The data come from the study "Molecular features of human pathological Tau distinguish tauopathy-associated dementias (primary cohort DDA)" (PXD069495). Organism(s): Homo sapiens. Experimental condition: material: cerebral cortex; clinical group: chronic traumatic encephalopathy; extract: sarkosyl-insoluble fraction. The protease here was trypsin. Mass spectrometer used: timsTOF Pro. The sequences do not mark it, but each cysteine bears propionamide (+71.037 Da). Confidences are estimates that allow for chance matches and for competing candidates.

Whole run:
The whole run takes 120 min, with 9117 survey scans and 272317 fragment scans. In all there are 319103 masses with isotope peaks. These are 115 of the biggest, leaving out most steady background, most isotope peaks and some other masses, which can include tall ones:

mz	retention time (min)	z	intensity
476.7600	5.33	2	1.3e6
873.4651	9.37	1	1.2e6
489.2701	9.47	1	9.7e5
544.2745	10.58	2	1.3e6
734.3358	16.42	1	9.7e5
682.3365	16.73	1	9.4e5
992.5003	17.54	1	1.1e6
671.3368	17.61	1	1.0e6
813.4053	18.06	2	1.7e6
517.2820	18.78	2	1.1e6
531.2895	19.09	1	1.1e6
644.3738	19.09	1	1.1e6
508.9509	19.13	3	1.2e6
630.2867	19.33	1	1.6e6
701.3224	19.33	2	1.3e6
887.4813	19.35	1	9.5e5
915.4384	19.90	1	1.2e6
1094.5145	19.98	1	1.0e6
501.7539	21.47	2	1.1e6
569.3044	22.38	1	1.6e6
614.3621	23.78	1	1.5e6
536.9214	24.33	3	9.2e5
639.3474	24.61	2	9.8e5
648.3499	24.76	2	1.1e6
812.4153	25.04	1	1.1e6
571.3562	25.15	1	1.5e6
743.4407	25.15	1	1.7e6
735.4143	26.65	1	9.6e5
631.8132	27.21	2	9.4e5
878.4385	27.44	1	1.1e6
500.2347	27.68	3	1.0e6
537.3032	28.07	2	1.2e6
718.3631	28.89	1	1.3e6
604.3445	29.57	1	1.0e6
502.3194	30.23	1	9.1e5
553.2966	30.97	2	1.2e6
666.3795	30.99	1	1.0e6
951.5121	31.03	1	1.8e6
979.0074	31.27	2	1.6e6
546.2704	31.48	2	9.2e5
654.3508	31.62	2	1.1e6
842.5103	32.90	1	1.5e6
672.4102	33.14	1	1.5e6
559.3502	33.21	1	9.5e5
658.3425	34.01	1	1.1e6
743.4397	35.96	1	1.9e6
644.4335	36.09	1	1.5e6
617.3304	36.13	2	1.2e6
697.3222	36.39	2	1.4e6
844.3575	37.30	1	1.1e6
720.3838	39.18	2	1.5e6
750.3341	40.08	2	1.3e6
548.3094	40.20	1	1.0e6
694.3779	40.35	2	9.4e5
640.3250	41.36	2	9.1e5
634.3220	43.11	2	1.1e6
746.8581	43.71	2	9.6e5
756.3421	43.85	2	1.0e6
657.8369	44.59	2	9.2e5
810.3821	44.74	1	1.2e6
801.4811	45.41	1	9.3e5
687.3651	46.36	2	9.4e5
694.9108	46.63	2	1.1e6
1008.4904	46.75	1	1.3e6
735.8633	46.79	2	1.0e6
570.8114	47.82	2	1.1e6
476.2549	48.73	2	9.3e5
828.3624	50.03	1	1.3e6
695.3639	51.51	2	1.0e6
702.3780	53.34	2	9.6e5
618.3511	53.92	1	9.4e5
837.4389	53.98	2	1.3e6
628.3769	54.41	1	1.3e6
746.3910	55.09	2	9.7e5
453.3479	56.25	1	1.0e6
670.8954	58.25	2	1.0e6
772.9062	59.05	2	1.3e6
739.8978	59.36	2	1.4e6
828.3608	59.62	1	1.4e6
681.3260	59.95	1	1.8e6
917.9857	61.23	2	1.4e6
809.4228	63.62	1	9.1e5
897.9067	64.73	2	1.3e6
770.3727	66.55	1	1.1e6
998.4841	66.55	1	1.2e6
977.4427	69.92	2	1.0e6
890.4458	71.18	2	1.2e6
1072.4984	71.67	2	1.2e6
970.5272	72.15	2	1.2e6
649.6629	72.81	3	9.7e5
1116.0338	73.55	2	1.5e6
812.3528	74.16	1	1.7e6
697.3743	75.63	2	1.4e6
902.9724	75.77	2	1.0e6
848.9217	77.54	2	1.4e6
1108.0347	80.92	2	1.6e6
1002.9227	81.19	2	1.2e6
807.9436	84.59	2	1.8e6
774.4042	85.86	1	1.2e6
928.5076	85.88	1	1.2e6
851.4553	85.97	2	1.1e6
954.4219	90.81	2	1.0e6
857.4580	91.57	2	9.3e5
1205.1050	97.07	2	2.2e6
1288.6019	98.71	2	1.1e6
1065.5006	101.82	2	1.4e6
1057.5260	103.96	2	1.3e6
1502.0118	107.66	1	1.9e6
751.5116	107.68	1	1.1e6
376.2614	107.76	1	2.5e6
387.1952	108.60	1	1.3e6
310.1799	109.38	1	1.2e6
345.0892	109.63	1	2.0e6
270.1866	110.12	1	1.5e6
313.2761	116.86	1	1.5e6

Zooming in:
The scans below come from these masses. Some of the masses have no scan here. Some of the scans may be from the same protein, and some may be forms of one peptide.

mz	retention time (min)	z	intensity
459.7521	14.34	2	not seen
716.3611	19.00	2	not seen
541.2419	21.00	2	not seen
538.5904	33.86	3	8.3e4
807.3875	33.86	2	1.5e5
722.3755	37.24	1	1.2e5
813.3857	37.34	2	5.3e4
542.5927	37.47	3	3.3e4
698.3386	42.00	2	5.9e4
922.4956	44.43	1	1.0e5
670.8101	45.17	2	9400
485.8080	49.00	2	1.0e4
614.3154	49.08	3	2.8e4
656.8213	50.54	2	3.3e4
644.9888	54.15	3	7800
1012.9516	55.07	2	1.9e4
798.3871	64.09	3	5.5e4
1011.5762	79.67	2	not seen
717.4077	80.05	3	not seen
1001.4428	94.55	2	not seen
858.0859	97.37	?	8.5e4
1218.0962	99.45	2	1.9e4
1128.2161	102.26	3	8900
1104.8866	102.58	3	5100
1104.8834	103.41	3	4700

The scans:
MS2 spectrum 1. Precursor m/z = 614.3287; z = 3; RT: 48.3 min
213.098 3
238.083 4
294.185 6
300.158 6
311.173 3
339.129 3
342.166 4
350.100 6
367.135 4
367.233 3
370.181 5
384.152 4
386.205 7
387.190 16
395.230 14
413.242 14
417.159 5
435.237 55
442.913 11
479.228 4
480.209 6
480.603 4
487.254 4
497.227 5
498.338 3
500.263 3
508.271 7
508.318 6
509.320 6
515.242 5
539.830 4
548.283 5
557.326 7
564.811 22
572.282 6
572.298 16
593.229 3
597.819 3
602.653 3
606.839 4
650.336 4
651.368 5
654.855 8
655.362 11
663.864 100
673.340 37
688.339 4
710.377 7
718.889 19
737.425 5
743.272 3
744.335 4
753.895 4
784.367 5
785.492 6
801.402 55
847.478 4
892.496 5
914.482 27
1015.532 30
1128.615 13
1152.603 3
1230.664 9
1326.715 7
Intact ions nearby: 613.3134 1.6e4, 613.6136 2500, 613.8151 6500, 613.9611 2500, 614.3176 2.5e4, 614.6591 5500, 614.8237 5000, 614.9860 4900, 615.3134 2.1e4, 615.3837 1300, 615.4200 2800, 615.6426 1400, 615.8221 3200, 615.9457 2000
Fragment annotation: 435.24: y3+; 572.30: y4+; 673.34: y5+; 801.40: y6+; 914.48: y7+; 1015.53: y8+; 508.27: y8++; 1128.62: y9+; 564.81: y9++; 1326.72: y11+; 663.86: y11++; 300.16: b3+; 387.19: b4+; 515.24: b5+; 784.37: y6-NH3+; 654.86: y11-H2O++; 718.89: y12-H2O++; 497.23: b5-H2O+; 487.25: a5+; 413.24: internal-PTLT; 655.36: y11-H2O++ isotope
Call: GELSQPTLTIQTHPYR 0.99

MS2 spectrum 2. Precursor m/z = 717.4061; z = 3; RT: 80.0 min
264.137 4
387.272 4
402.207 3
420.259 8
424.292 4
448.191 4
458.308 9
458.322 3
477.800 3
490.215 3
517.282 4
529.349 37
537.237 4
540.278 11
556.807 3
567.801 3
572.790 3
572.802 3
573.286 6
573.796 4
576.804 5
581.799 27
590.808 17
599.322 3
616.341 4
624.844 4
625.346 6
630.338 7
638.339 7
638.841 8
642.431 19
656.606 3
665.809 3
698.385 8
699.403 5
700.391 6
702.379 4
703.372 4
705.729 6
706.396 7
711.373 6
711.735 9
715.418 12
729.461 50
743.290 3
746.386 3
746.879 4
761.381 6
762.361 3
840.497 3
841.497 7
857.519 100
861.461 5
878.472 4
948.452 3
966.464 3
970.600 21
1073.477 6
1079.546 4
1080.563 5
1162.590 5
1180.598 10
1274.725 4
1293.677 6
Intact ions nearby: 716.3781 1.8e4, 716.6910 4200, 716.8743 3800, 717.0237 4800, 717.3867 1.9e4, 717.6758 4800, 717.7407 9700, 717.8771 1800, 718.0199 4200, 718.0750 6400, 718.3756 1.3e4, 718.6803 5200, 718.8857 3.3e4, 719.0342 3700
Fragment annotation: 387.27: y3+; 458.31: y4+; 529.35: y5+; 642.43: y6+; 729.46: y7+; 857.52: y8+; 970.60: y9+; 517.28: b4+; 616.34: b5+; 715.42: b6+; 878.47: b7+; 1079.55: b9+; 540.28: b9++; 1180.60: b10+; 590.81: b10++; 1293.68: b11+; 711.37: b12++; 840.50: y8-NH3+; 420.26: y8-H2O++; 402.21: b3-H2O+; 599.32: b5-NH3+; 698.39: b6-NH3+; 861.46: b7-NH3+; 1162.59: b10-H2O+; 581.80: b10-H2O++; 638.34: b11-H2O++; 638.84: b11-NH3++; 702.38: b12-H2O++; 746.39: b13-NH3++; 264.14: a2+; 711.74: precursor-NH3+++; 424.29: internal-KPVV
Call: QYKPVVYSNTIQSLAAIVR 0.99

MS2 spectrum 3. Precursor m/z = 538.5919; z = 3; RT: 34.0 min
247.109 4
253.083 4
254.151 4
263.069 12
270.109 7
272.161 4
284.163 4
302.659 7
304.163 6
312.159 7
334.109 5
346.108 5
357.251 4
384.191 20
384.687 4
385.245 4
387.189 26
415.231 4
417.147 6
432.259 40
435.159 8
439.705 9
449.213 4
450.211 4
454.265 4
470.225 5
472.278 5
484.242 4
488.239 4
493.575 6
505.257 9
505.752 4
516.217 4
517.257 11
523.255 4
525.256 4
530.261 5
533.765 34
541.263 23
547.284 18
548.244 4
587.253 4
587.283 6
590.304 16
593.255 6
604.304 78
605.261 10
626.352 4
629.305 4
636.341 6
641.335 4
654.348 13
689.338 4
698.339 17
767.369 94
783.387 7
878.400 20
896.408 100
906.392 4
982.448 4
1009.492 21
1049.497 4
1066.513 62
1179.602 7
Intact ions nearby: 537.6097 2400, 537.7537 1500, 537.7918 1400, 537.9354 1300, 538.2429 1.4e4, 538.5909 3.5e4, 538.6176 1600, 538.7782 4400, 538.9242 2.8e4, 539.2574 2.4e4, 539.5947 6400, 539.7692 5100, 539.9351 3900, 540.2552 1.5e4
Fragment annotation: 304.16: y2+; 432.26: y3+; 547.28: y4+; 604.30: y5+; 302.66: y5++; 767.37: y6+; 384.19: y6++; 896.41: y7+; 1009.49: y8+; 505.26: y8++; 1066.51: y9+; 533.77: y9++; 1179.60: y10+; 590.30: y10++; 698.34: y12++; 334.11: b3+; 435.16: b4+; 548.24: b5+; 605.26: b6+; 415.23: y3-NH3+; 530.26: y4-NH3+; 587.28: y5-NH3+; 878.40: y7-H2O+; 439.71: y7-H2O++; 1049.50: y9-NH3+; 525.26: y9-NH3++; 689.34: y12-H2O++; 270.11: b3-CH4SO+; 417.15: b4-H2O+; 484.24: b5-CH4SO+; 541.26: b6-CH4SO+; 587.25: b6-H2O+; 654.35: b7-CH4SO+; 783.39: b8-CH4SO+; 517.26: precursor-CH4SO+++; 254.15: internal-TLG-H2O; 263.07: internal-M(ox)D; 272.16: internal-TLG; 385.25: internal-TLGI; 387.19: internal-DTLG
Call: AM(ox)DTLGIEYGDKER 0.99

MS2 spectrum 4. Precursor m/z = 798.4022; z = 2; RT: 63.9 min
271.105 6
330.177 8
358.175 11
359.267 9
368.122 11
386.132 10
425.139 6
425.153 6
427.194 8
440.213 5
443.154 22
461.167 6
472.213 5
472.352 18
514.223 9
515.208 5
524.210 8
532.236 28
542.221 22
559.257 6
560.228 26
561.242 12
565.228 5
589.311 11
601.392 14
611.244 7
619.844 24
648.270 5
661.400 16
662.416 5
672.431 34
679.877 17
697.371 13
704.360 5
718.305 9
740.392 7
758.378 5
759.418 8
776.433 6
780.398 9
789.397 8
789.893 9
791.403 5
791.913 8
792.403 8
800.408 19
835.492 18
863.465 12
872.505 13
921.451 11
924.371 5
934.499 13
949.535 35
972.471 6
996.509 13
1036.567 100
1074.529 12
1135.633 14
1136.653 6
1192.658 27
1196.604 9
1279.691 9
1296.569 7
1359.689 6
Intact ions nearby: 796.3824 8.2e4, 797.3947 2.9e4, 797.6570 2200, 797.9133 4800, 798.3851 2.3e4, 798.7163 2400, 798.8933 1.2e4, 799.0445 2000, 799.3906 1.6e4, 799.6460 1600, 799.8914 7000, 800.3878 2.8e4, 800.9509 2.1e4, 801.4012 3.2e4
Fragment annotation: 359.27: y3+; 472.35: y4+; 601.39: y5+; 672.43: y6+; 835.49: y7+; 949.54: y8+; 1036.57: y9+; 1135.63: y10+; 1192.66: y11+; 1279.69: y12+; 697.37: y14++; 461.17: b6+; 560.23: b7+; 924.37: b10+; 386.13: b5-H2O+; 443.15: b6-H2O+; 542.22: b7-H2O+; 532.24: a7+; 789.40: precursor-H2O++; 789.89: precursor-NH3++; 358.18: internal-GVSN
Call: SDGGSGVSNYAELIVK 0.99

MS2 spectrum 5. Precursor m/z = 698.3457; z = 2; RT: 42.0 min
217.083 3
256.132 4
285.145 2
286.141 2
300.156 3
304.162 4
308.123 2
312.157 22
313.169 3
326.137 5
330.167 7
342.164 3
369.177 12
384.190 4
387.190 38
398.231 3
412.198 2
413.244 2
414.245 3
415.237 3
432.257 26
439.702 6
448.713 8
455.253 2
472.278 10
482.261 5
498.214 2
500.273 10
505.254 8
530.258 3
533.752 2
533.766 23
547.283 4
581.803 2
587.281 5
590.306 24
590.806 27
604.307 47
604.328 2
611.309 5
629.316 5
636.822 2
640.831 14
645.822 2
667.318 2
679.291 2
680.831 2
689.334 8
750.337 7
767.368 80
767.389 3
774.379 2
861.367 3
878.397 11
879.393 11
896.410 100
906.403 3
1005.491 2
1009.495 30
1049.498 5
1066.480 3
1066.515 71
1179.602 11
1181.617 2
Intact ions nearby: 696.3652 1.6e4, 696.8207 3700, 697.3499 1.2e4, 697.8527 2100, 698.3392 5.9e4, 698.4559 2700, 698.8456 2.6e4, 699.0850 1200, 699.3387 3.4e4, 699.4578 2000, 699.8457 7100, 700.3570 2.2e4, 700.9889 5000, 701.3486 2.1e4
Relative to scan 3, the neutral mass is about 218.08 Da lighter. Recurring here: that scan's y6++, y7+, y8+, y8++, y9+, y9++, y10+ and y10++. Shifted by that mass: that scan's b4+ to 217.08 (b2+ here), b5+ to 330.17 (b3+ here), b6+ to 387.19 (b4+ here).
Fragment annotation: 304.16: y2+; 432.26: y3+; 547.28: y4+; 604.31: y5+; 767.37: y6+; 384.19: y6++; 896.41: y7+; 448.71: y7++; 1009.50: y8+; 505.25: y8++; 1066.52: y9+; 533.77: y9++; 1179.60: y10+; 590.31: y10++; 640.83: y11++; 217.08: b2+; 330.17: b3+; 387.19: b4+; 500.27: b5+; 629.32: b6+; 414.25: y3-H2O+; 415.24: y3-NH3+; 530.26: y4-NH3+; 587.28: y5-NH3+; 750.34: y6-NH3+; 878.40: y7-H2O+; 879.39: y7-NH3+; 439.70: y7-H2O++; 1049.50: y9-NH3+; 312.16: b3-H2O+; 369.18: b4-H2O+; 482.26: b5-H2O+; 611.31: b6-H2O+; 774.38: b7-H2O+; 472.28: a5+; 689.33: precursor-H2O++; 300.16: internal-GIE; 413.24: internal-LGIE; 590.81: y10++ isotope
Call: DTLGIEYGDKER 0.99

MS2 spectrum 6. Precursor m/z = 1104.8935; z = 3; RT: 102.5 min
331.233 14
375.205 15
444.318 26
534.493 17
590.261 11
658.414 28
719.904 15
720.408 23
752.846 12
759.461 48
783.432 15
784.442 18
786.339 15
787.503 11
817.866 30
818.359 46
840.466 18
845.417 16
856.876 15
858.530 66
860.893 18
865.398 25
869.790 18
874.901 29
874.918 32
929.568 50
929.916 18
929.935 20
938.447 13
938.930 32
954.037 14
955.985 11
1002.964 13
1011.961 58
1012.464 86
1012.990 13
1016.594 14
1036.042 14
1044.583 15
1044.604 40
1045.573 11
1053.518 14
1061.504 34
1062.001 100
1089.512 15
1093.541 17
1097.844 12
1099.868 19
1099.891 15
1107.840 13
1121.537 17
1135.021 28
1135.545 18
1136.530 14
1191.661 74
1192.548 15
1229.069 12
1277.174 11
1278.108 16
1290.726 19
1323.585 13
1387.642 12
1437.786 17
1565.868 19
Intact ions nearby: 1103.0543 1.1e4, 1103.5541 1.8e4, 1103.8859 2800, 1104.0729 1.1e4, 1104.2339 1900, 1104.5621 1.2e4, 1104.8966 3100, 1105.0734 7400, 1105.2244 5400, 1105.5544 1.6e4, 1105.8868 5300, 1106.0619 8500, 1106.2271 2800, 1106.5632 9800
Fragment annotation: 331.23: y3+; 444.32: y4+; 658.41: y6+; 759.46: y7+; 858.53: y8+; 929.57: y9+; 1044.58: y10+; 1191.66: y11+; 1290.73: y12+; 1437.79: y13+; 1565.87: y14+; 783.43: y14++; 1089.51: b9+; 817.87: b14++; 938.45: b16++; 1011.96: b17++; 1061.50: b18++; 1135.02: b19++; 1192.55: b20++; 865.40: b15-H2O++; 929.92: b16-NH3++; 1002.96: b17-H2O++; 375.21: internal-QFV; 1012.46: b17++ isotope
Call: EIYTHVTCATDTNNIQFVFDAVTDVIIAK 0.90

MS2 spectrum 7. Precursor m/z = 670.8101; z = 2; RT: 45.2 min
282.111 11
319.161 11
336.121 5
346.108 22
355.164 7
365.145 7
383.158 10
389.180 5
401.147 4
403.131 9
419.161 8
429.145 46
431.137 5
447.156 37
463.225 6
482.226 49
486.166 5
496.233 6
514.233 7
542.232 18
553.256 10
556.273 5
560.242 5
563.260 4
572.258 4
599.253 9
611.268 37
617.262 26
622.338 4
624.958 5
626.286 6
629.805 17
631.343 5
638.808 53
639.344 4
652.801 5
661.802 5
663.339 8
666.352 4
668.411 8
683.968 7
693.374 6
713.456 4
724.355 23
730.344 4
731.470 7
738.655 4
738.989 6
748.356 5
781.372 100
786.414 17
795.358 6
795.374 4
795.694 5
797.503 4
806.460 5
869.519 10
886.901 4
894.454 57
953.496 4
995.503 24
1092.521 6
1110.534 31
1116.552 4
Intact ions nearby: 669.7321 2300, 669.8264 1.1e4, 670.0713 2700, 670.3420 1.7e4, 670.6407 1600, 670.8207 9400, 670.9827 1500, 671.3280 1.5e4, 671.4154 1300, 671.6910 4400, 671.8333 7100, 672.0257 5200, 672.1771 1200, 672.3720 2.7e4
Fragment annotation: 319.16: y3+; 482.23: y4+; 611.27: y5+; 724.36: y6+; 781.37: y7+; 894.45: y8+; 995.50: y9+; 1110.53: y10+; 346.11: b3+; 447.16: b4+; 560.24: b5+; 617.26: b6+; 730.34: b7+; 1092.52: y10-H2O+; 429.15: b4-H2O+; 542.23: b5-H2O+; 599.25: b6-H2O+; 419.16: a4+; 661.80: precursor-H2O++; 336.12: internal-YGD
Call: (fo)-AMDTLGIEYGDK 0.90

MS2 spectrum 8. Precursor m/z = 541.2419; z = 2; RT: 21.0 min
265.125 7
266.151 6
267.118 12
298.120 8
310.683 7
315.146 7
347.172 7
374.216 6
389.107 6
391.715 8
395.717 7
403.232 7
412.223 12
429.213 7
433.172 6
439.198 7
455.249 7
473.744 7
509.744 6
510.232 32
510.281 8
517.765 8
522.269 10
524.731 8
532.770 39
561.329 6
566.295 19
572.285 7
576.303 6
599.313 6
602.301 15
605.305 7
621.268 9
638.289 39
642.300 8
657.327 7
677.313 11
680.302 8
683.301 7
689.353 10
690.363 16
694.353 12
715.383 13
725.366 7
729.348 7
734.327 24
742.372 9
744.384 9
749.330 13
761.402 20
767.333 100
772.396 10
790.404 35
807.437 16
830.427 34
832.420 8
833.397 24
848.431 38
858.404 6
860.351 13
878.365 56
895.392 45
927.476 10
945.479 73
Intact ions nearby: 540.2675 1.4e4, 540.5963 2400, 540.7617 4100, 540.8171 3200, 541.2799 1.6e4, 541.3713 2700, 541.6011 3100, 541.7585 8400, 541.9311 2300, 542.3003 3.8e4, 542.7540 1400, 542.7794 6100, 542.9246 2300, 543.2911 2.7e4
Fragment annotation: 347.17: y3+; 510.23: y4+; 638.29: y5+; 767.33: y6+; 895.39: y7+; 315.15: b2+; 621.27: y5-NH3+; 878.37: y7-NH3+; 439.20: y7-H2O++; 298.12: b2-NH3+
Call: WQEQYDGR 0.99

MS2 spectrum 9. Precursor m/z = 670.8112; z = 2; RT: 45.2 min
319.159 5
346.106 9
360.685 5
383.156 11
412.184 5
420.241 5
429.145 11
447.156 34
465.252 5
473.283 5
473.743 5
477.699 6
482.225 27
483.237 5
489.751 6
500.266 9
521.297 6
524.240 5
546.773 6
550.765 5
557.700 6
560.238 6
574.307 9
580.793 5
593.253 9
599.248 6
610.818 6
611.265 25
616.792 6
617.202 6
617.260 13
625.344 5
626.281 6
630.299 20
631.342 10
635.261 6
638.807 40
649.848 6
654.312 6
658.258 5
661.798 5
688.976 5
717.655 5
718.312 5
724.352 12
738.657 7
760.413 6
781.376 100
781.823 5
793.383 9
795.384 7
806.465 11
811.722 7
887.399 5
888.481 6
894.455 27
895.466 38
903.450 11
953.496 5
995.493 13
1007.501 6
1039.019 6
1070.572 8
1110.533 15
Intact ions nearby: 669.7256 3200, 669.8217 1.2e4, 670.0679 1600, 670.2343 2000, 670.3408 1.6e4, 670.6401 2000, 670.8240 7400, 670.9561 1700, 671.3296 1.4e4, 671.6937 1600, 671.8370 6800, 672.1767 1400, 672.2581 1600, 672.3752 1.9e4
Same precursor as scan 7 and at about the same time. Shared peaks include scan 7's y3+, y4+, y5+, y6+, y7+, y8+, y9+ and y10+.
Fragment annotation: 319.16: y3+; 482.23: y4+; 611.27: y5+; 724.35: y6+; 781.38: y7+; 894.46: y8+; 995.49: y9+; 1110.53: y10+; 346.11: b3+; 447.16: b4+; 560.24: b5+; 617.26: b6+; 593.25: y5-H2O+; 429.15: b4-H2O+; 599.25: b6-H2O+; 661.80: precursor-H2O++
Call: (fo)-AMDTLGIEYGDK 0.90

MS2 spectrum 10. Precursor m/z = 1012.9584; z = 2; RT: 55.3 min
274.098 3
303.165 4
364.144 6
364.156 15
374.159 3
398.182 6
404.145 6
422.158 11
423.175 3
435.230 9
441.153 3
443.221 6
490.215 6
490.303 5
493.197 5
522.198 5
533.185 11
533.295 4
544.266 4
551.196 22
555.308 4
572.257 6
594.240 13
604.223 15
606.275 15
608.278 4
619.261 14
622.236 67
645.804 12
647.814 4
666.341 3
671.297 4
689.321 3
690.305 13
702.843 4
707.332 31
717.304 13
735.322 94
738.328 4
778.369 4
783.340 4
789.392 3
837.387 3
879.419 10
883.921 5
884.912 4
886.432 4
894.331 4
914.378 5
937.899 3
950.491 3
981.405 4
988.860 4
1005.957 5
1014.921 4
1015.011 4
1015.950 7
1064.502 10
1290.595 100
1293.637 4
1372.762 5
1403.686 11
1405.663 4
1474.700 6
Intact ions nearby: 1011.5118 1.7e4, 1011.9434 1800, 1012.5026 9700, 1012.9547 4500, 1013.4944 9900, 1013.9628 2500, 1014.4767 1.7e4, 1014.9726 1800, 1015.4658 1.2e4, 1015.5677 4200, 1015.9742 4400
Fragment annotation: 707.33: y6+; 778.37: y7+; 879.42: y8+; 1064.50: y10+; 1290.60: y12+; 645.80: y12++; 1403.69: y13+; 1474.70: y14+; 883.92: y16++; 422.16: b3+; 551.20: b4+; 622.24: b5+; 735.32: b6+; 689.32: y6-H2O+; 690.31: y6-NH3+; 404.15: b3-H2O+; 533.19: b4-H2O+; 604.22: b5-H2O+; 717.30: b6-H2O+; 594.24: a5+; 493.20: internal-EYEA
Call: EEYEALPEGQTASWDTAK 0.99

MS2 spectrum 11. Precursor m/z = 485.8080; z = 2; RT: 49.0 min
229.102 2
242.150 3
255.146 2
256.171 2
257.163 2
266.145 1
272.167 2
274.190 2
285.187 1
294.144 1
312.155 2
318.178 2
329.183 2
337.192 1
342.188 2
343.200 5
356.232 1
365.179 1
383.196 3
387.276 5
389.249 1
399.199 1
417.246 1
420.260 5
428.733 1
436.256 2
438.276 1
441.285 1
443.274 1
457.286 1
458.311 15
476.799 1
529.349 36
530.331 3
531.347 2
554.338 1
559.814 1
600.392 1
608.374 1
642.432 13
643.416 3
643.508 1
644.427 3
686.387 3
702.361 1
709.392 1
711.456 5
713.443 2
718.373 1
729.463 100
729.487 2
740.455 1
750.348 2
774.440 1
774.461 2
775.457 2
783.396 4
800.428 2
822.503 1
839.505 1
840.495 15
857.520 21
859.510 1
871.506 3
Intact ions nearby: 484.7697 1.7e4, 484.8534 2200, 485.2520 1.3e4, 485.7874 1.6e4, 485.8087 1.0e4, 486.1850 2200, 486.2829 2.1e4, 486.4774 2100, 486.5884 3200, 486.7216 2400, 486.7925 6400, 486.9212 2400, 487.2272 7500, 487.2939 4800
Against scan 2, the neutral mass is about 1179.60 Da lighter. The peaks in common include that scan's y3+, y4+, y5+, y6+, y7+ and y8+.
Fragment annotation: 274.19: y2+; 387.28: y3+; 458.31: y4+; 529.35: y5+; 642.43: y6+; 729.46: y7+; 857.52: y8+; 242.15: b2+; 329.18: b3+; 257.16: y2-NH3+; 441.29: y4-NH3+; 711.46: y7-H2O+; 356.23: y7-H2O++; 839.51: y8-H2O+; 840.50: y8-NH3+; 420.26: y8-H2O++; 312.16: b3-NH3+; 476.80: precursor-H2O++; 343.20: internal-SLAA
Call: IQSLAAIVR 0.99

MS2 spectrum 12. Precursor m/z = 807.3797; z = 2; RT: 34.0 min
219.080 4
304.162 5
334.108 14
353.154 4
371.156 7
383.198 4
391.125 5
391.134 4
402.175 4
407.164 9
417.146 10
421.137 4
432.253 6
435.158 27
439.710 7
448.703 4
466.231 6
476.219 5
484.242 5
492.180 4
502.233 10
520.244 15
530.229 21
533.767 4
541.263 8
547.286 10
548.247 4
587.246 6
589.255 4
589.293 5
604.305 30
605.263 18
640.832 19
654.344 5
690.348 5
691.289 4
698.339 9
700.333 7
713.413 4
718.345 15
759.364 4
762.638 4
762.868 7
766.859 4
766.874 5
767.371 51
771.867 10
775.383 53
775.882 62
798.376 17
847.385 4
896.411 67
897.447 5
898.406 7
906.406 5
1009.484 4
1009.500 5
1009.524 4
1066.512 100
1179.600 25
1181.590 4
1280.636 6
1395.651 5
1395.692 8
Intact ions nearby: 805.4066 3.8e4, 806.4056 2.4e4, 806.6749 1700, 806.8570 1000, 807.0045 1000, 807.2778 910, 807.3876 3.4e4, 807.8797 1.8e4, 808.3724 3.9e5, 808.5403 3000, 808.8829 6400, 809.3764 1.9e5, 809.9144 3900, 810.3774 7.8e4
Same neutral mass as scan 3, in a different charge state and at about the same time. Recurring here: that scan's y5+, y6+, y7+, y8+, y9+, y9++, y10+ and y12++.
Fragment annotation: 304.16: y2+; 432.25: y3+; 547.29: y4+; 604.31: y5+; 767.37: y6+; 896.41: y7+; 448.70: y7++; 1009.50: y8+; 1066.51: y9+; 533.77: y9++; 1179.60: y10+; 1280.64: y11+; 640.83: y11++; 1395.69: y12+; 698.34: y12++; 771.87: y13++; 219.08: b2+; 334.11: b3+; 435.16: b4+; 548.25: b5+; 605.26: b6+; 718.35: b7+; 847.39: b8+; 439.71: y7-H2O++; 762.87: y13-H2O++; 371.16: b4-CH4SO+; 417.15: b4-H2O+; 484.24: b5-CH4SO+; 530.23: b5-H2O+; 541.26: b6-CH4SO+; 587.25: b6-H2O+; 654.34: b7-CH4SO+; 700.33: b7-H2O+; 520.24: a5+; 690.35: a7+; 775.38: precursor-CH4SO++; 798.38: precursor-H2O++; 775.88: precursor-CH4SO++ isotope
Call: AM(ox)DTLGIEYGDKER 0.99

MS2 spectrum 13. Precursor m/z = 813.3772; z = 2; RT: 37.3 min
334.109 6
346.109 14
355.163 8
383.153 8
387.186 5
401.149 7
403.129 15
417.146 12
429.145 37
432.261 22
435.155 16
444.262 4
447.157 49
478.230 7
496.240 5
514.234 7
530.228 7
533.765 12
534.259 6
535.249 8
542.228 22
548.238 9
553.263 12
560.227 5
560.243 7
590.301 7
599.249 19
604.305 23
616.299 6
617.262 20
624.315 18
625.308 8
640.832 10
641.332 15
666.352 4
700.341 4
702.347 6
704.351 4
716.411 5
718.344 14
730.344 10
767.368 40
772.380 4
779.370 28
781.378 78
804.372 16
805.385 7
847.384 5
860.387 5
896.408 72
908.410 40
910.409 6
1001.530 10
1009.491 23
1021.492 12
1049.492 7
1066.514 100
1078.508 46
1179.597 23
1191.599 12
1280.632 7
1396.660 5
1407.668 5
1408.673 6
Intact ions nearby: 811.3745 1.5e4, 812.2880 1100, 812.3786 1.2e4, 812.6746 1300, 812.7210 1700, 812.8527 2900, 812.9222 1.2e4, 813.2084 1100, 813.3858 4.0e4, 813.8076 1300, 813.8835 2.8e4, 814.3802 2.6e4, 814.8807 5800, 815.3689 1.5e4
Compared with scan 9, this peptide measures about 285.13 Da heavier. The peaks in common include that scan's b3+, b4+, b5+ and b6+. Shifted by that mass: that scan's y3+ to 604.31 (y5+ here), y4+ to 767.37 (y6+ here), y5+ to 896.41 (y7+ here), y6+ to 1009.49 (y8+ here), y7+ to 1066.51 (y9+ here).
Fragment annotation: 432.26: y3+; 604.31: y5+; 767.37: y6+; 896.41: y7+; 1009.49: y8+; 1066.51: y9+; 533.77: y9++; 1179.60: y10+; 590.30: y10++; 1280.63: y11+; 640.83: y11++; 346.11: b3+; 447.16: b4+; 560.24: b5+; 617.26: b6+; 730.34: b7+; 496.24: y8-H2O++; 1049.49: y9-NH3+; 429.15: b4-H2O+; 542.23: b5-H2O+; 599.25: b6-H2O+; 702.35: a7+; 804.37: precursor-H2O++; 387.19: internal-DTLG; 641.33: y11++ isotope
Call: (fo)-AMDTLGIEYGDKER 0.85

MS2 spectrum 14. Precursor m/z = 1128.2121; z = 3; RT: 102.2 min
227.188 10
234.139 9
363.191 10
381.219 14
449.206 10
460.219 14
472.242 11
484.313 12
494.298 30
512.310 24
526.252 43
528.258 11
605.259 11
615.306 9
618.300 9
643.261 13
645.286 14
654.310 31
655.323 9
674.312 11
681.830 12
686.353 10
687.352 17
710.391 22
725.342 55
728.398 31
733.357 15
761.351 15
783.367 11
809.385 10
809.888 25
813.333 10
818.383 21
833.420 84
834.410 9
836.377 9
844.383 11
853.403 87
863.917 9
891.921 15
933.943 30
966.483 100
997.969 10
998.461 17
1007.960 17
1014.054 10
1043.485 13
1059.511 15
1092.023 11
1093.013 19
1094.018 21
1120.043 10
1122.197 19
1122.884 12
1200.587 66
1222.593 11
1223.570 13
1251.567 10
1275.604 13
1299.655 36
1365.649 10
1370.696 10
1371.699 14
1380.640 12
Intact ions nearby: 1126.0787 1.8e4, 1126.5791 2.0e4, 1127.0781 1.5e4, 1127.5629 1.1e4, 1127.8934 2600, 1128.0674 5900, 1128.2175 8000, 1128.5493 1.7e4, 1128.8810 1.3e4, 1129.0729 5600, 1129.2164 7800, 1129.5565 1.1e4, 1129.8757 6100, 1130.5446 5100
Fragment annotation: 363.19: y3+; 526.25: y4+; 654.31: y5+; 725.34: y6+; 853.40: y7+; 966.48: y8+; 1200.59: y10+; 1299.66: y11+; 1370.70: y12+; 1275.60: y23++; 512.31: b5+; 686.35: b6+; 833.42: b7+; 1059.51: b9+; 1222.59: b10+; 1380.64: b12+; 836.38: y7-NH3+; 381.22: b4-H2O+; 494.30: b5-H2O+; 484.31: a5+; 1122.20: precursor-H2O+++; 645.29: internal-PEYTGP; 1371.70: y12+ isotope
Call: SPLTICFPEYTGPSAFTEAVAYIQAQYESK 0.99

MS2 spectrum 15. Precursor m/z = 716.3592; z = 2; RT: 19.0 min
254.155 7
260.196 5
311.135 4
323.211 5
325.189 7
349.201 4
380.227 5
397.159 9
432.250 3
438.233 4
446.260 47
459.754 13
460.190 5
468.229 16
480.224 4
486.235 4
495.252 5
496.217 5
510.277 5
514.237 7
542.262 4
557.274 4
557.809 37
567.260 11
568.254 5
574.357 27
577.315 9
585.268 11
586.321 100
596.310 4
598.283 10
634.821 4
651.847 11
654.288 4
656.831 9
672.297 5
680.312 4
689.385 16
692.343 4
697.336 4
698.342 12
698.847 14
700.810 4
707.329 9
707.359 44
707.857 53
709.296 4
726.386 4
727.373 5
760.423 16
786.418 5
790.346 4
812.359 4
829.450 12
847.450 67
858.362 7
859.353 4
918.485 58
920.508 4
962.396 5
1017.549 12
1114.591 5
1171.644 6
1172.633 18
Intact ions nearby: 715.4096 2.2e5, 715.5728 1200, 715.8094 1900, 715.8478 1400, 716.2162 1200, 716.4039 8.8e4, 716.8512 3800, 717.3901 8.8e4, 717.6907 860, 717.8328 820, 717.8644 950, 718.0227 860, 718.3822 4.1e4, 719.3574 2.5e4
Fragment annotation: 446.26: y4+; 574.36: y5+; 689.39: y6+; 760.42: y7+; 847.45: y8+; 918.49: y9+; 459.75: y9++; 1017.55: y10+; 1114.59: y11+; 557.81: y11++; 1171.64: y12+; 586.32: y12++; 651.85: y13++; 514.24: b5+; 585.27: b6+; 672.30: b7+; 858.36: b9+; 542.26: b11++; 829.45: y8-H2O+; 577.32: y12-H2O++; 397.16: b4-H2O+; 496.22: b5-H2O+; 567.26: b6-H2O+; 654.29: b7-H2O+; 486.24: a5+; 557.27: a6+; 707.36: precursor-H2O++; 707.86: precursor-NH3++; 325.19: internal-GPVA
Call: EMGPVASADKPTTK 0.99

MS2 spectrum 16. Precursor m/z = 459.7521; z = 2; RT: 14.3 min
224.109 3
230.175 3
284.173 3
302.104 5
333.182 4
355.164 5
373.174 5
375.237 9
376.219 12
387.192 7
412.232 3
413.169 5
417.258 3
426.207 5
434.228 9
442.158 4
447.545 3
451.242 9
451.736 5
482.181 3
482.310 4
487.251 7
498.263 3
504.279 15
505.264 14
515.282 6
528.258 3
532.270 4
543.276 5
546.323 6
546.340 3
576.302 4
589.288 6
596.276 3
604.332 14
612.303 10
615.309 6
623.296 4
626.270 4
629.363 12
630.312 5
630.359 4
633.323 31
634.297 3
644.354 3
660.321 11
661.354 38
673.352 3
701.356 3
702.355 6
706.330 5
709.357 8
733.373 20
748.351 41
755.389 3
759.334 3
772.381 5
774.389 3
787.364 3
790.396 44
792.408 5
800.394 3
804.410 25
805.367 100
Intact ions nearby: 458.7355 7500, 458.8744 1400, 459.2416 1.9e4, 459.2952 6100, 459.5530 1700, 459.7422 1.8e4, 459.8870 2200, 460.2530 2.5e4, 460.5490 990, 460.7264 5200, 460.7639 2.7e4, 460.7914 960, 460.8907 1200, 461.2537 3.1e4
Fragment annotation: 376.22: y4+; 546.32: y6+; 661.35: y7+; 790.40: y8+; 373.17: b3+; 543.28: b5+; 630.31: b6+; 701.36: b7+; 772.38: b8+; 387.19: y8-NH3++; 355.16: b3-H2O+; 413.17: b4-NH3+; 612.30: b6-H2O+; 515.28: a5+; 673.35: a7+; 451.24: precursor-NH3++
Call: KEDGISAAK 0.99

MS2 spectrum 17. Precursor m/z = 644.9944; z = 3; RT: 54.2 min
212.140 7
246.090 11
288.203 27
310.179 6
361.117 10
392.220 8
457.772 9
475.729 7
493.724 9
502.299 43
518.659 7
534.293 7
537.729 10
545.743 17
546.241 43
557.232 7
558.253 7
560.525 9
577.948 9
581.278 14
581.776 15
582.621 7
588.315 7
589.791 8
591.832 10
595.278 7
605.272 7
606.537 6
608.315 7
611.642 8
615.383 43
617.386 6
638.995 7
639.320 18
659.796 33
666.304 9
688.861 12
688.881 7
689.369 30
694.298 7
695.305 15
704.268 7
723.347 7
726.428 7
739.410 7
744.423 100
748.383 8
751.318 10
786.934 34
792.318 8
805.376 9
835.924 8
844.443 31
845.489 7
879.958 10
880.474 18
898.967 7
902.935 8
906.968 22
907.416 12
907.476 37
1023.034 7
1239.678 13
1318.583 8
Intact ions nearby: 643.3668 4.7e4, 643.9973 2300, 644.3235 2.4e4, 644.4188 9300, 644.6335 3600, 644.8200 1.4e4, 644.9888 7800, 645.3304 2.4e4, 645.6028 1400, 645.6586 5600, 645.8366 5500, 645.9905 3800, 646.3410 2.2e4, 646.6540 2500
Fragment annotation: 288.20: y2+; 502.30: y4+; 615.38: y5+; 744.42: y6+; 591.83: y10++; 1239.68: y11+; 688.86: y12++; 786.93: y14++; 844.44: y15++; 879.96: y16++; 246.09: b2+; 361.12: b3+; 557.23: b5+; 694.30: b6+; 751.32: b7+; 545.74: b10++; 595.28: b11++; 1318.58: b12+; 659.80: b12++; 534.29: y9-H2O++; 835.92: y15-NH3++; 666.30: a6+; 639.00: precursor-H2O+++; 639.32: precursor-NH3+++
Call: CADPVHGPQNVEIVDIR 0.99

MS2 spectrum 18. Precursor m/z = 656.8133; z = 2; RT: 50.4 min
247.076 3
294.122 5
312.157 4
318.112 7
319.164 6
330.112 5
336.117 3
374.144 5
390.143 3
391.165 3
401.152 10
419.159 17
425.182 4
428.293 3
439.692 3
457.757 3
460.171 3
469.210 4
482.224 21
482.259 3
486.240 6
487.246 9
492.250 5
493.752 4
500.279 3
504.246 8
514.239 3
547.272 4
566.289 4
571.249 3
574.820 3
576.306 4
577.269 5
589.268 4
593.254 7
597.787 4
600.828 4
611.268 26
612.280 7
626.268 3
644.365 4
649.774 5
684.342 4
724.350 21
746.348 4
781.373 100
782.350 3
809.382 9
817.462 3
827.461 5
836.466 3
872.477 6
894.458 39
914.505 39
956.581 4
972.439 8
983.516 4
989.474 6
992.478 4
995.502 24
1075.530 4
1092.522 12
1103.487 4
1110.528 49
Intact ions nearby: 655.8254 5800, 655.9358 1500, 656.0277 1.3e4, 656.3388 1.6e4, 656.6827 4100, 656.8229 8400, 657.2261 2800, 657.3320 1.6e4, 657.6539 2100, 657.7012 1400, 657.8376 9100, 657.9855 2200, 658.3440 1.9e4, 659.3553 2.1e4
Compared with scan 7, this peptide measures about 27.99 Da lighter. Shared peaks include that scan's y3+, y4+, y5+, y6+, y7+, y8+, y9+ and y10+. Moved by the same mass: that scan's b3+ to 318.11, b4+ to 419.16, b6+ to 589.27.
Fragment annotation: 319.16: y3+; 482.22: y4+; 611.27: y5+; 724.35: y6+; 781.37: y7+; 894.46: y8+; 995.50: y9+; 1110.53: y10+; 318.11: b3+; 419.16: b4+; 589.27: b6+; 593.25: y5-H2O+; 1092.52: y10-H2O+; 612.28: y11-H2O++; 401.15: b4-H2O+; 514.24: b5-H2O+; 571.25: b6-H2O+; 684.34: b7-H2O+; 391.17: a4+; 247.08: internal-MD; 336.12: internal-YGD
Call: AMDTLGIEYGDK 0.99

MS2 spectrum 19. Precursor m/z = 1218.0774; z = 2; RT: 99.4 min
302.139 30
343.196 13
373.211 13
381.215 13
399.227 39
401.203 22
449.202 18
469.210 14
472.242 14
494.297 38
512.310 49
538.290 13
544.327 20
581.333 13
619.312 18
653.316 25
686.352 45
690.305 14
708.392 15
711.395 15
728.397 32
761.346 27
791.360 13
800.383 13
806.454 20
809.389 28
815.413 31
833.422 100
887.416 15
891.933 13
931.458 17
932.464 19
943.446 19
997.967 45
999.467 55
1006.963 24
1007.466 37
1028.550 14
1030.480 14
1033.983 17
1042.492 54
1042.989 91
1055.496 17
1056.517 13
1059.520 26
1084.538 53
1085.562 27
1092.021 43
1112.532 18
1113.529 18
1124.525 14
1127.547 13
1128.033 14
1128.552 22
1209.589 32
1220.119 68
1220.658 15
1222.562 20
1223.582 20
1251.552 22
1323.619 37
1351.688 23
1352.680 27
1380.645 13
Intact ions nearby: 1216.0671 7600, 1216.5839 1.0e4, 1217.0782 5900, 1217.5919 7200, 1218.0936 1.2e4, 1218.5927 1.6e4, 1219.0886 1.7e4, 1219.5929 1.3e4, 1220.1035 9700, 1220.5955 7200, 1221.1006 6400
Compared with scan 14, the neutral mass is about 947.47 Da lighter. Shared peaks include that scan's b5+, b6+, b7+, b9+ and b12+.
Fragment annotation: 653.32: y6+; 800.38: y7+; 1055.50: y10+; 1112.53: y11+; 399.23: b4+; 512.31: b5+; 686.35: b6+; 833.42: b7+; 1059.52: b9+; 1222.56: b10+; 1323.62: b11+; 1380.65: b12+; 381.22: b4-H2O+; 494.30: b5-H2O+; 815.41: b7-H2O+; 401.20: internal-TEAV; 449.20: internal-AFTE; 1113.53: y11+ isotope
Call: SPLTICFPEYTGPSAFTEAVAY 0.90

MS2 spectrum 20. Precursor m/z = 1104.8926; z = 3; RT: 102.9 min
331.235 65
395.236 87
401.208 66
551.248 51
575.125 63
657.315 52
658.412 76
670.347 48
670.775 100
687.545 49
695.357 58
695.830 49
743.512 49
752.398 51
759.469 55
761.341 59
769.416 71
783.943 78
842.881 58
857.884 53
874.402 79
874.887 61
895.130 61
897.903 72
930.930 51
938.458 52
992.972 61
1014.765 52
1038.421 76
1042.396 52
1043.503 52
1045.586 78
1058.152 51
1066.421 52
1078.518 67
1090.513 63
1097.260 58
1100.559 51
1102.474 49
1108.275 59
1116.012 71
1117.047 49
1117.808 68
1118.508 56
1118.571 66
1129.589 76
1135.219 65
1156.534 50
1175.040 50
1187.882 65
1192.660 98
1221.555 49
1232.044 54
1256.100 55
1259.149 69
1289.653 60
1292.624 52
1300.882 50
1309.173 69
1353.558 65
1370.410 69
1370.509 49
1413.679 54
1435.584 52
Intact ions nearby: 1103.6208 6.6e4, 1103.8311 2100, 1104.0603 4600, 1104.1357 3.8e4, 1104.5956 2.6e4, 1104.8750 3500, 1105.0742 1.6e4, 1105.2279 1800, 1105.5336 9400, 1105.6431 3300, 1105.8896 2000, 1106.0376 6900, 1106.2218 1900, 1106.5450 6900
Same precursor as scan 6 and at about the same time. Recurring here: scan 6's y3+, y6+ and y7+.
Fragment annotation: 331.24: y3+; 658.41: y6+; 759.47: y7+; 874.40: b15++
Call: EIYTHVTCATDTNNIQFVFDAVTDVIIAK 0.60

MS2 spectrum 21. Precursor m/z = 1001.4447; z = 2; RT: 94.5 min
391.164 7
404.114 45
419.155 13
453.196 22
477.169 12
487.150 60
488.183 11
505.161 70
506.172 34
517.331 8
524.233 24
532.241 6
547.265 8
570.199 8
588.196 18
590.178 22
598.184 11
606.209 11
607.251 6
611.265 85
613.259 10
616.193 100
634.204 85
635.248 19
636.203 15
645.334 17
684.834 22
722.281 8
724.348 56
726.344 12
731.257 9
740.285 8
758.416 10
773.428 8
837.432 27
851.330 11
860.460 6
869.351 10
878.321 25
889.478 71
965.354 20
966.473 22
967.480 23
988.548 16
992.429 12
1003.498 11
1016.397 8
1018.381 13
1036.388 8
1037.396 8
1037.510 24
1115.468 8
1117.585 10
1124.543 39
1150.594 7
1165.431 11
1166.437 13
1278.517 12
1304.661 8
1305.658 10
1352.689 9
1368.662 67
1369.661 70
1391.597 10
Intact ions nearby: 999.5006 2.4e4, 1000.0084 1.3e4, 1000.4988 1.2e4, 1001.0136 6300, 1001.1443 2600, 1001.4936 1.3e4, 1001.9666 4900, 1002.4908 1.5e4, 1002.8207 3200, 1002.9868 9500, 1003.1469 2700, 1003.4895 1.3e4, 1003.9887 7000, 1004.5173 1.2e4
Fragment annotation: 453.20: y3+; 524.23: y4+; 611.27: y5+; 724.35: y6+; 837.43: y7+; 966.47: y8+; 1037.51: y9+; 1124.54: y10+; 1368.66: y12+; 684.83: y12++; 404.11: b3+; 505.16: b4+; 634.20: b5+; 731.26: b6+; 878.32: b7+; 965.35: b8+; 1036.39: b9+; 1165.43: b10+; 1278.52: b11+; 1391.60: b12+; 547.27: y5-CH4SO+; 773.43: y7-CH4SO+; 1304.66: y12-CH4SO+; 487.15: b4-H2O+; 616.19: b5-H2O+; 1018.38: b9-H2O+; 606.21: a5+; 992.43: precursor-H2O++; 532.24: internal-PFSAE; 967.48: y8+ isotope; 1037.40: b9+ isotope; 1166.44: b10+ isotope; 1305.66: y12-CH4SO+ isotope; 1369.66: y12+ isotope
Call: (fo)-MEDTEPFSAELLSAMM(ox)R 0.55 / (fo)-MEDTEPFSAELLSAM(ox)MR 0.35

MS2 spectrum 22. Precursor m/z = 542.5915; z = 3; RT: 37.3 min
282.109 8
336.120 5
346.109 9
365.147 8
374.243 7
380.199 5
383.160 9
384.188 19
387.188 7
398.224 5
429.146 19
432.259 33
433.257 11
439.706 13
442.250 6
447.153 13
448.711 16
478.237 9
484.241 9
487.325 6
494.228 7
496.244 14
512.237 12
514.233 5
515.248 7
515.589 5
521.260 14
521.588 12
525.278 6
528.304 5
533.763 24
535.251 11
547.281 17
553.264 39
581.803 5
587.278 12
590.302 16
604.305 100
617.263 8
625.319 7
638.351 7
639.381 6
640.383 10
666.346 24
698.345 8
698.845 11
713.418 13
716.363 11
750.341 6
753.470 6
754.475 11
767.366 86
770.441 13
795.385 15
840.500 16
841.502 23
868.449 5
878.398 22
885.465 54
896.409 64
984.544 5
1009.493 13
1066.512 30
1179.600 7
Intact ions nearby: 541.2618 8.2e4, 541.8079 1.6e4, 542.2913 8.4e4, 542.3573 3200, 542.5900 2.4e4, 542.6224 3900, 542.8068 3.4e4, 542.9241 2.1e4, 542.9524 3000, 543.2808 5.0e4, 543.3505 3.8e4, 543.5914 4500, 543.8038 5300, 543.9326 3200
The same neutral mass as scan 13, in a different charge state and at about the same time. The peaks in common include scan 13's y5+, y6+, y7+, y8+, y9+, y9++, y10+ and y10++.
Fragment annotation: 432.26: y3+; 547.28: y4+; 604.31: y5+; 767.37: y6+; 384.19: y6++; 896.41: y7+; 448.71: y7++; 1009.49: y8+; 1066.51: y9+; 533.76: y9++; 1179.60: y10+; 590.30: y10++; 698.35: y12++; 346.11: b3+; 447.15: b4+; 617.26: b6+; 587.28: y5-NH3+; 750.34: y6-NH3+; 878.40: y7-H2O+; 439.71: y7-H2O++; 496.24: y8-H2O++; 429.15: b4-H2O+; 336.12: internal-YGD; 387.19: internal-DTLG; 698.85: y12++ isotope
Call: (fo)-AMDTLGIEYGDKER 0.85

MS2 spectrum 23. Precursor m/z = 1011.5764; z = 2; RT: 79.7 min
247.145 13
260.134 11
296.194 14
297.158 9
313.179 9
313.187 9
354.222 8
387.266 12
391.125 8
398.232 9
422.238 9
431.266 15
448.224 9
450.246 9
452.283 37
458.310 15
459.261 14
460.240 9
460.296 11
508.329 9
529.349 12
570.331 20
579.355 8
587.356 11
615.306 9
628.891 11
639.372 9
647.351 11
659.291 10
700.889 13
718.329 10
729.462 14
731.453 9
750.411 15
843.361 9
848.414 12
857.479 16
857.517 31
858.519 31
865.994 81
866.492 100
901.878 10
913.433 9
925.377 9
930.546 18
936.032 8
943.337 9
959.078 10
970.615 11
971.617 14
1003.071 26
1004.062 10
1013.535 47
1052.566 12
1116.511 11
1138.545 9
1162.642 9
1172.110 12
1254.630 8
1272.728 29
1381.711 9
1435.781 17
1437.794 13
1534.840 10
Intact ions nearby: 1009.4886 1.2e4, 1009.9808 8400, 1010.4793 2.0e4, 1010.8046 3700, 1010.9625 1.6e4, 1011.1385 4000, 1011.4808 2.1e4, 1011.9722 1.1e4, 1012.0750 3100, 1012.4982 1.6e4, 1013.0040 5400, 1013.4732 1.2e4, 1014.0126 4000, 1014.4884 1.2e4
Relative to scan 2, this peptide measures about 128.06 Da lighter. The peaks in common include that scan's y3+, y4+, y5+, y7+, y8+ and y9+. Shifted by that mass, divided by the ion's charge: that scan's b6+ to 587.36 (b5+ here), b7+ to 750.41 (b6+ here), b12++ to 647.35 (b11++ here).
Fragment annotation: 387.27: y3+; 458.31: y4+; 529.35: y5+; 729.46: y7+; 857.52: y8+; 970.62: y9+; 1272.73: y12+; 1435.78: y13+; 1534.84: y14+; 865.99: y16++; 587.36: b5+; 750.41: b6+; 647.35: b11++; 857.48: y16-NH3++; 570.33: b5-NH3+; 1003.07: precursor-NH3++; 459.26: internal-PVVY; 858.52: y8+ isotope; 866.49: y16++ isotope
Call: YKPVVYSNTIQSLAAIVR 0.99

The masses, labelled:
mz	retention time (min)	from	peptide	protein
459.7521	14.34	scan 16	KEDGISAAK	GNAO1
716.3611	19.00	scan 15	EMGPVASADKPTTK	PTPRT
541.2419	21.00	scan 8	WQEQYDGR	PTPRT
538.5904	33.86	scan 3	AM(ox)DTLGIEYGDKER	GNAO1
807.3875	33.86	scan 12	AM(ox)DTLGIEYGDKER	GNAO1
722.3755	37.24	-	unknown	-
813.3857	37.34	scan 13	(fo)-AMDTLGIEYGDKER	GNAO1
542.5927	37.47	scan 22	(fo)-AMDTLGIEYGDKER	GNAO1
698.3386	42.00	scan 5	DTLGIEYGDKER	GNAO1
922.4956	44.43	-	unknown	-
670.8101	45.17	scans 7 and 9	(fo)-AMDTLGIEYGDK	GNAO1
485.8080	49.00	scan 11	IQSLAAIVR	GNAO1
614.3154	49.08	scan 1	GELSQPTLTIQTHPYR	PTPRT
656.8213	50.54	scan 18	AMDTLGIEYGDK	GNAO1
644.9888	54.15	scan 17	CADPVHGPQNVEIVDIR	PTPRT
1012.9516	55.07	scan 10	EEYEALPEGQTASWDTAK	PTPRT
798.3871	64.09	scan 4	SDGGSGVSNYAELIVK	PTPRT
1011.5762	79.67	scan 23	YKPVVYSNTIQSLAAIVR	GNAO1
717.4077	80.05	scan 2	QYKPVVYSNTIQSLAAIVR	GNAO1
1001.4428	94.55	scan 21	(fo)-MEDTEPFSAELLSAMM(ox)R (site uncertain)	GNAO1
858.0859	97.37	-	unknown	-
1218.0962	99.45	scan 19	SPLTICFPEYTGPSAFTEAVAY	a variant or close relative of GNAO1
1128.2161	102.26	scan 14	SPLTICFPEYTGPSAFTEAVAYIQAQYESK	a variant or close relative of GNAO1
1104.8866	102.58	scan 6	EIYTHVTCATDTNNIQFVFDAVTDVIIAK	a variant or close relative of GNAO1
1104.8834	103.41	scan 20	EIYTHVTCATDTNNIQFVFDAVTDVIIAK (uncertain)	a variant or close relative of GNAO1, if the peptide is right

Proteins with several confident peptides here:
- Scans 1, 4, 8, 10, 15 and 17: 6 peptides of Receptor-type tyrosine-protein phosphatase T (PTPRT, O14522). These scans cover residues 271-286, 383-399, 797-810, 836-851, 891-908 and 1363-1370 of its 1441 residues.
- Scans 2, 3, 5, 6, 7, 9, 11, 12, 13, 14, 16, 18, 19, 21, 22 and 23: 11 peptides of Guanine nucleotide-binding protein G(o) subunit alpha (GNAO1, P09471) or of its close relatives. Scan 20 may belong here too.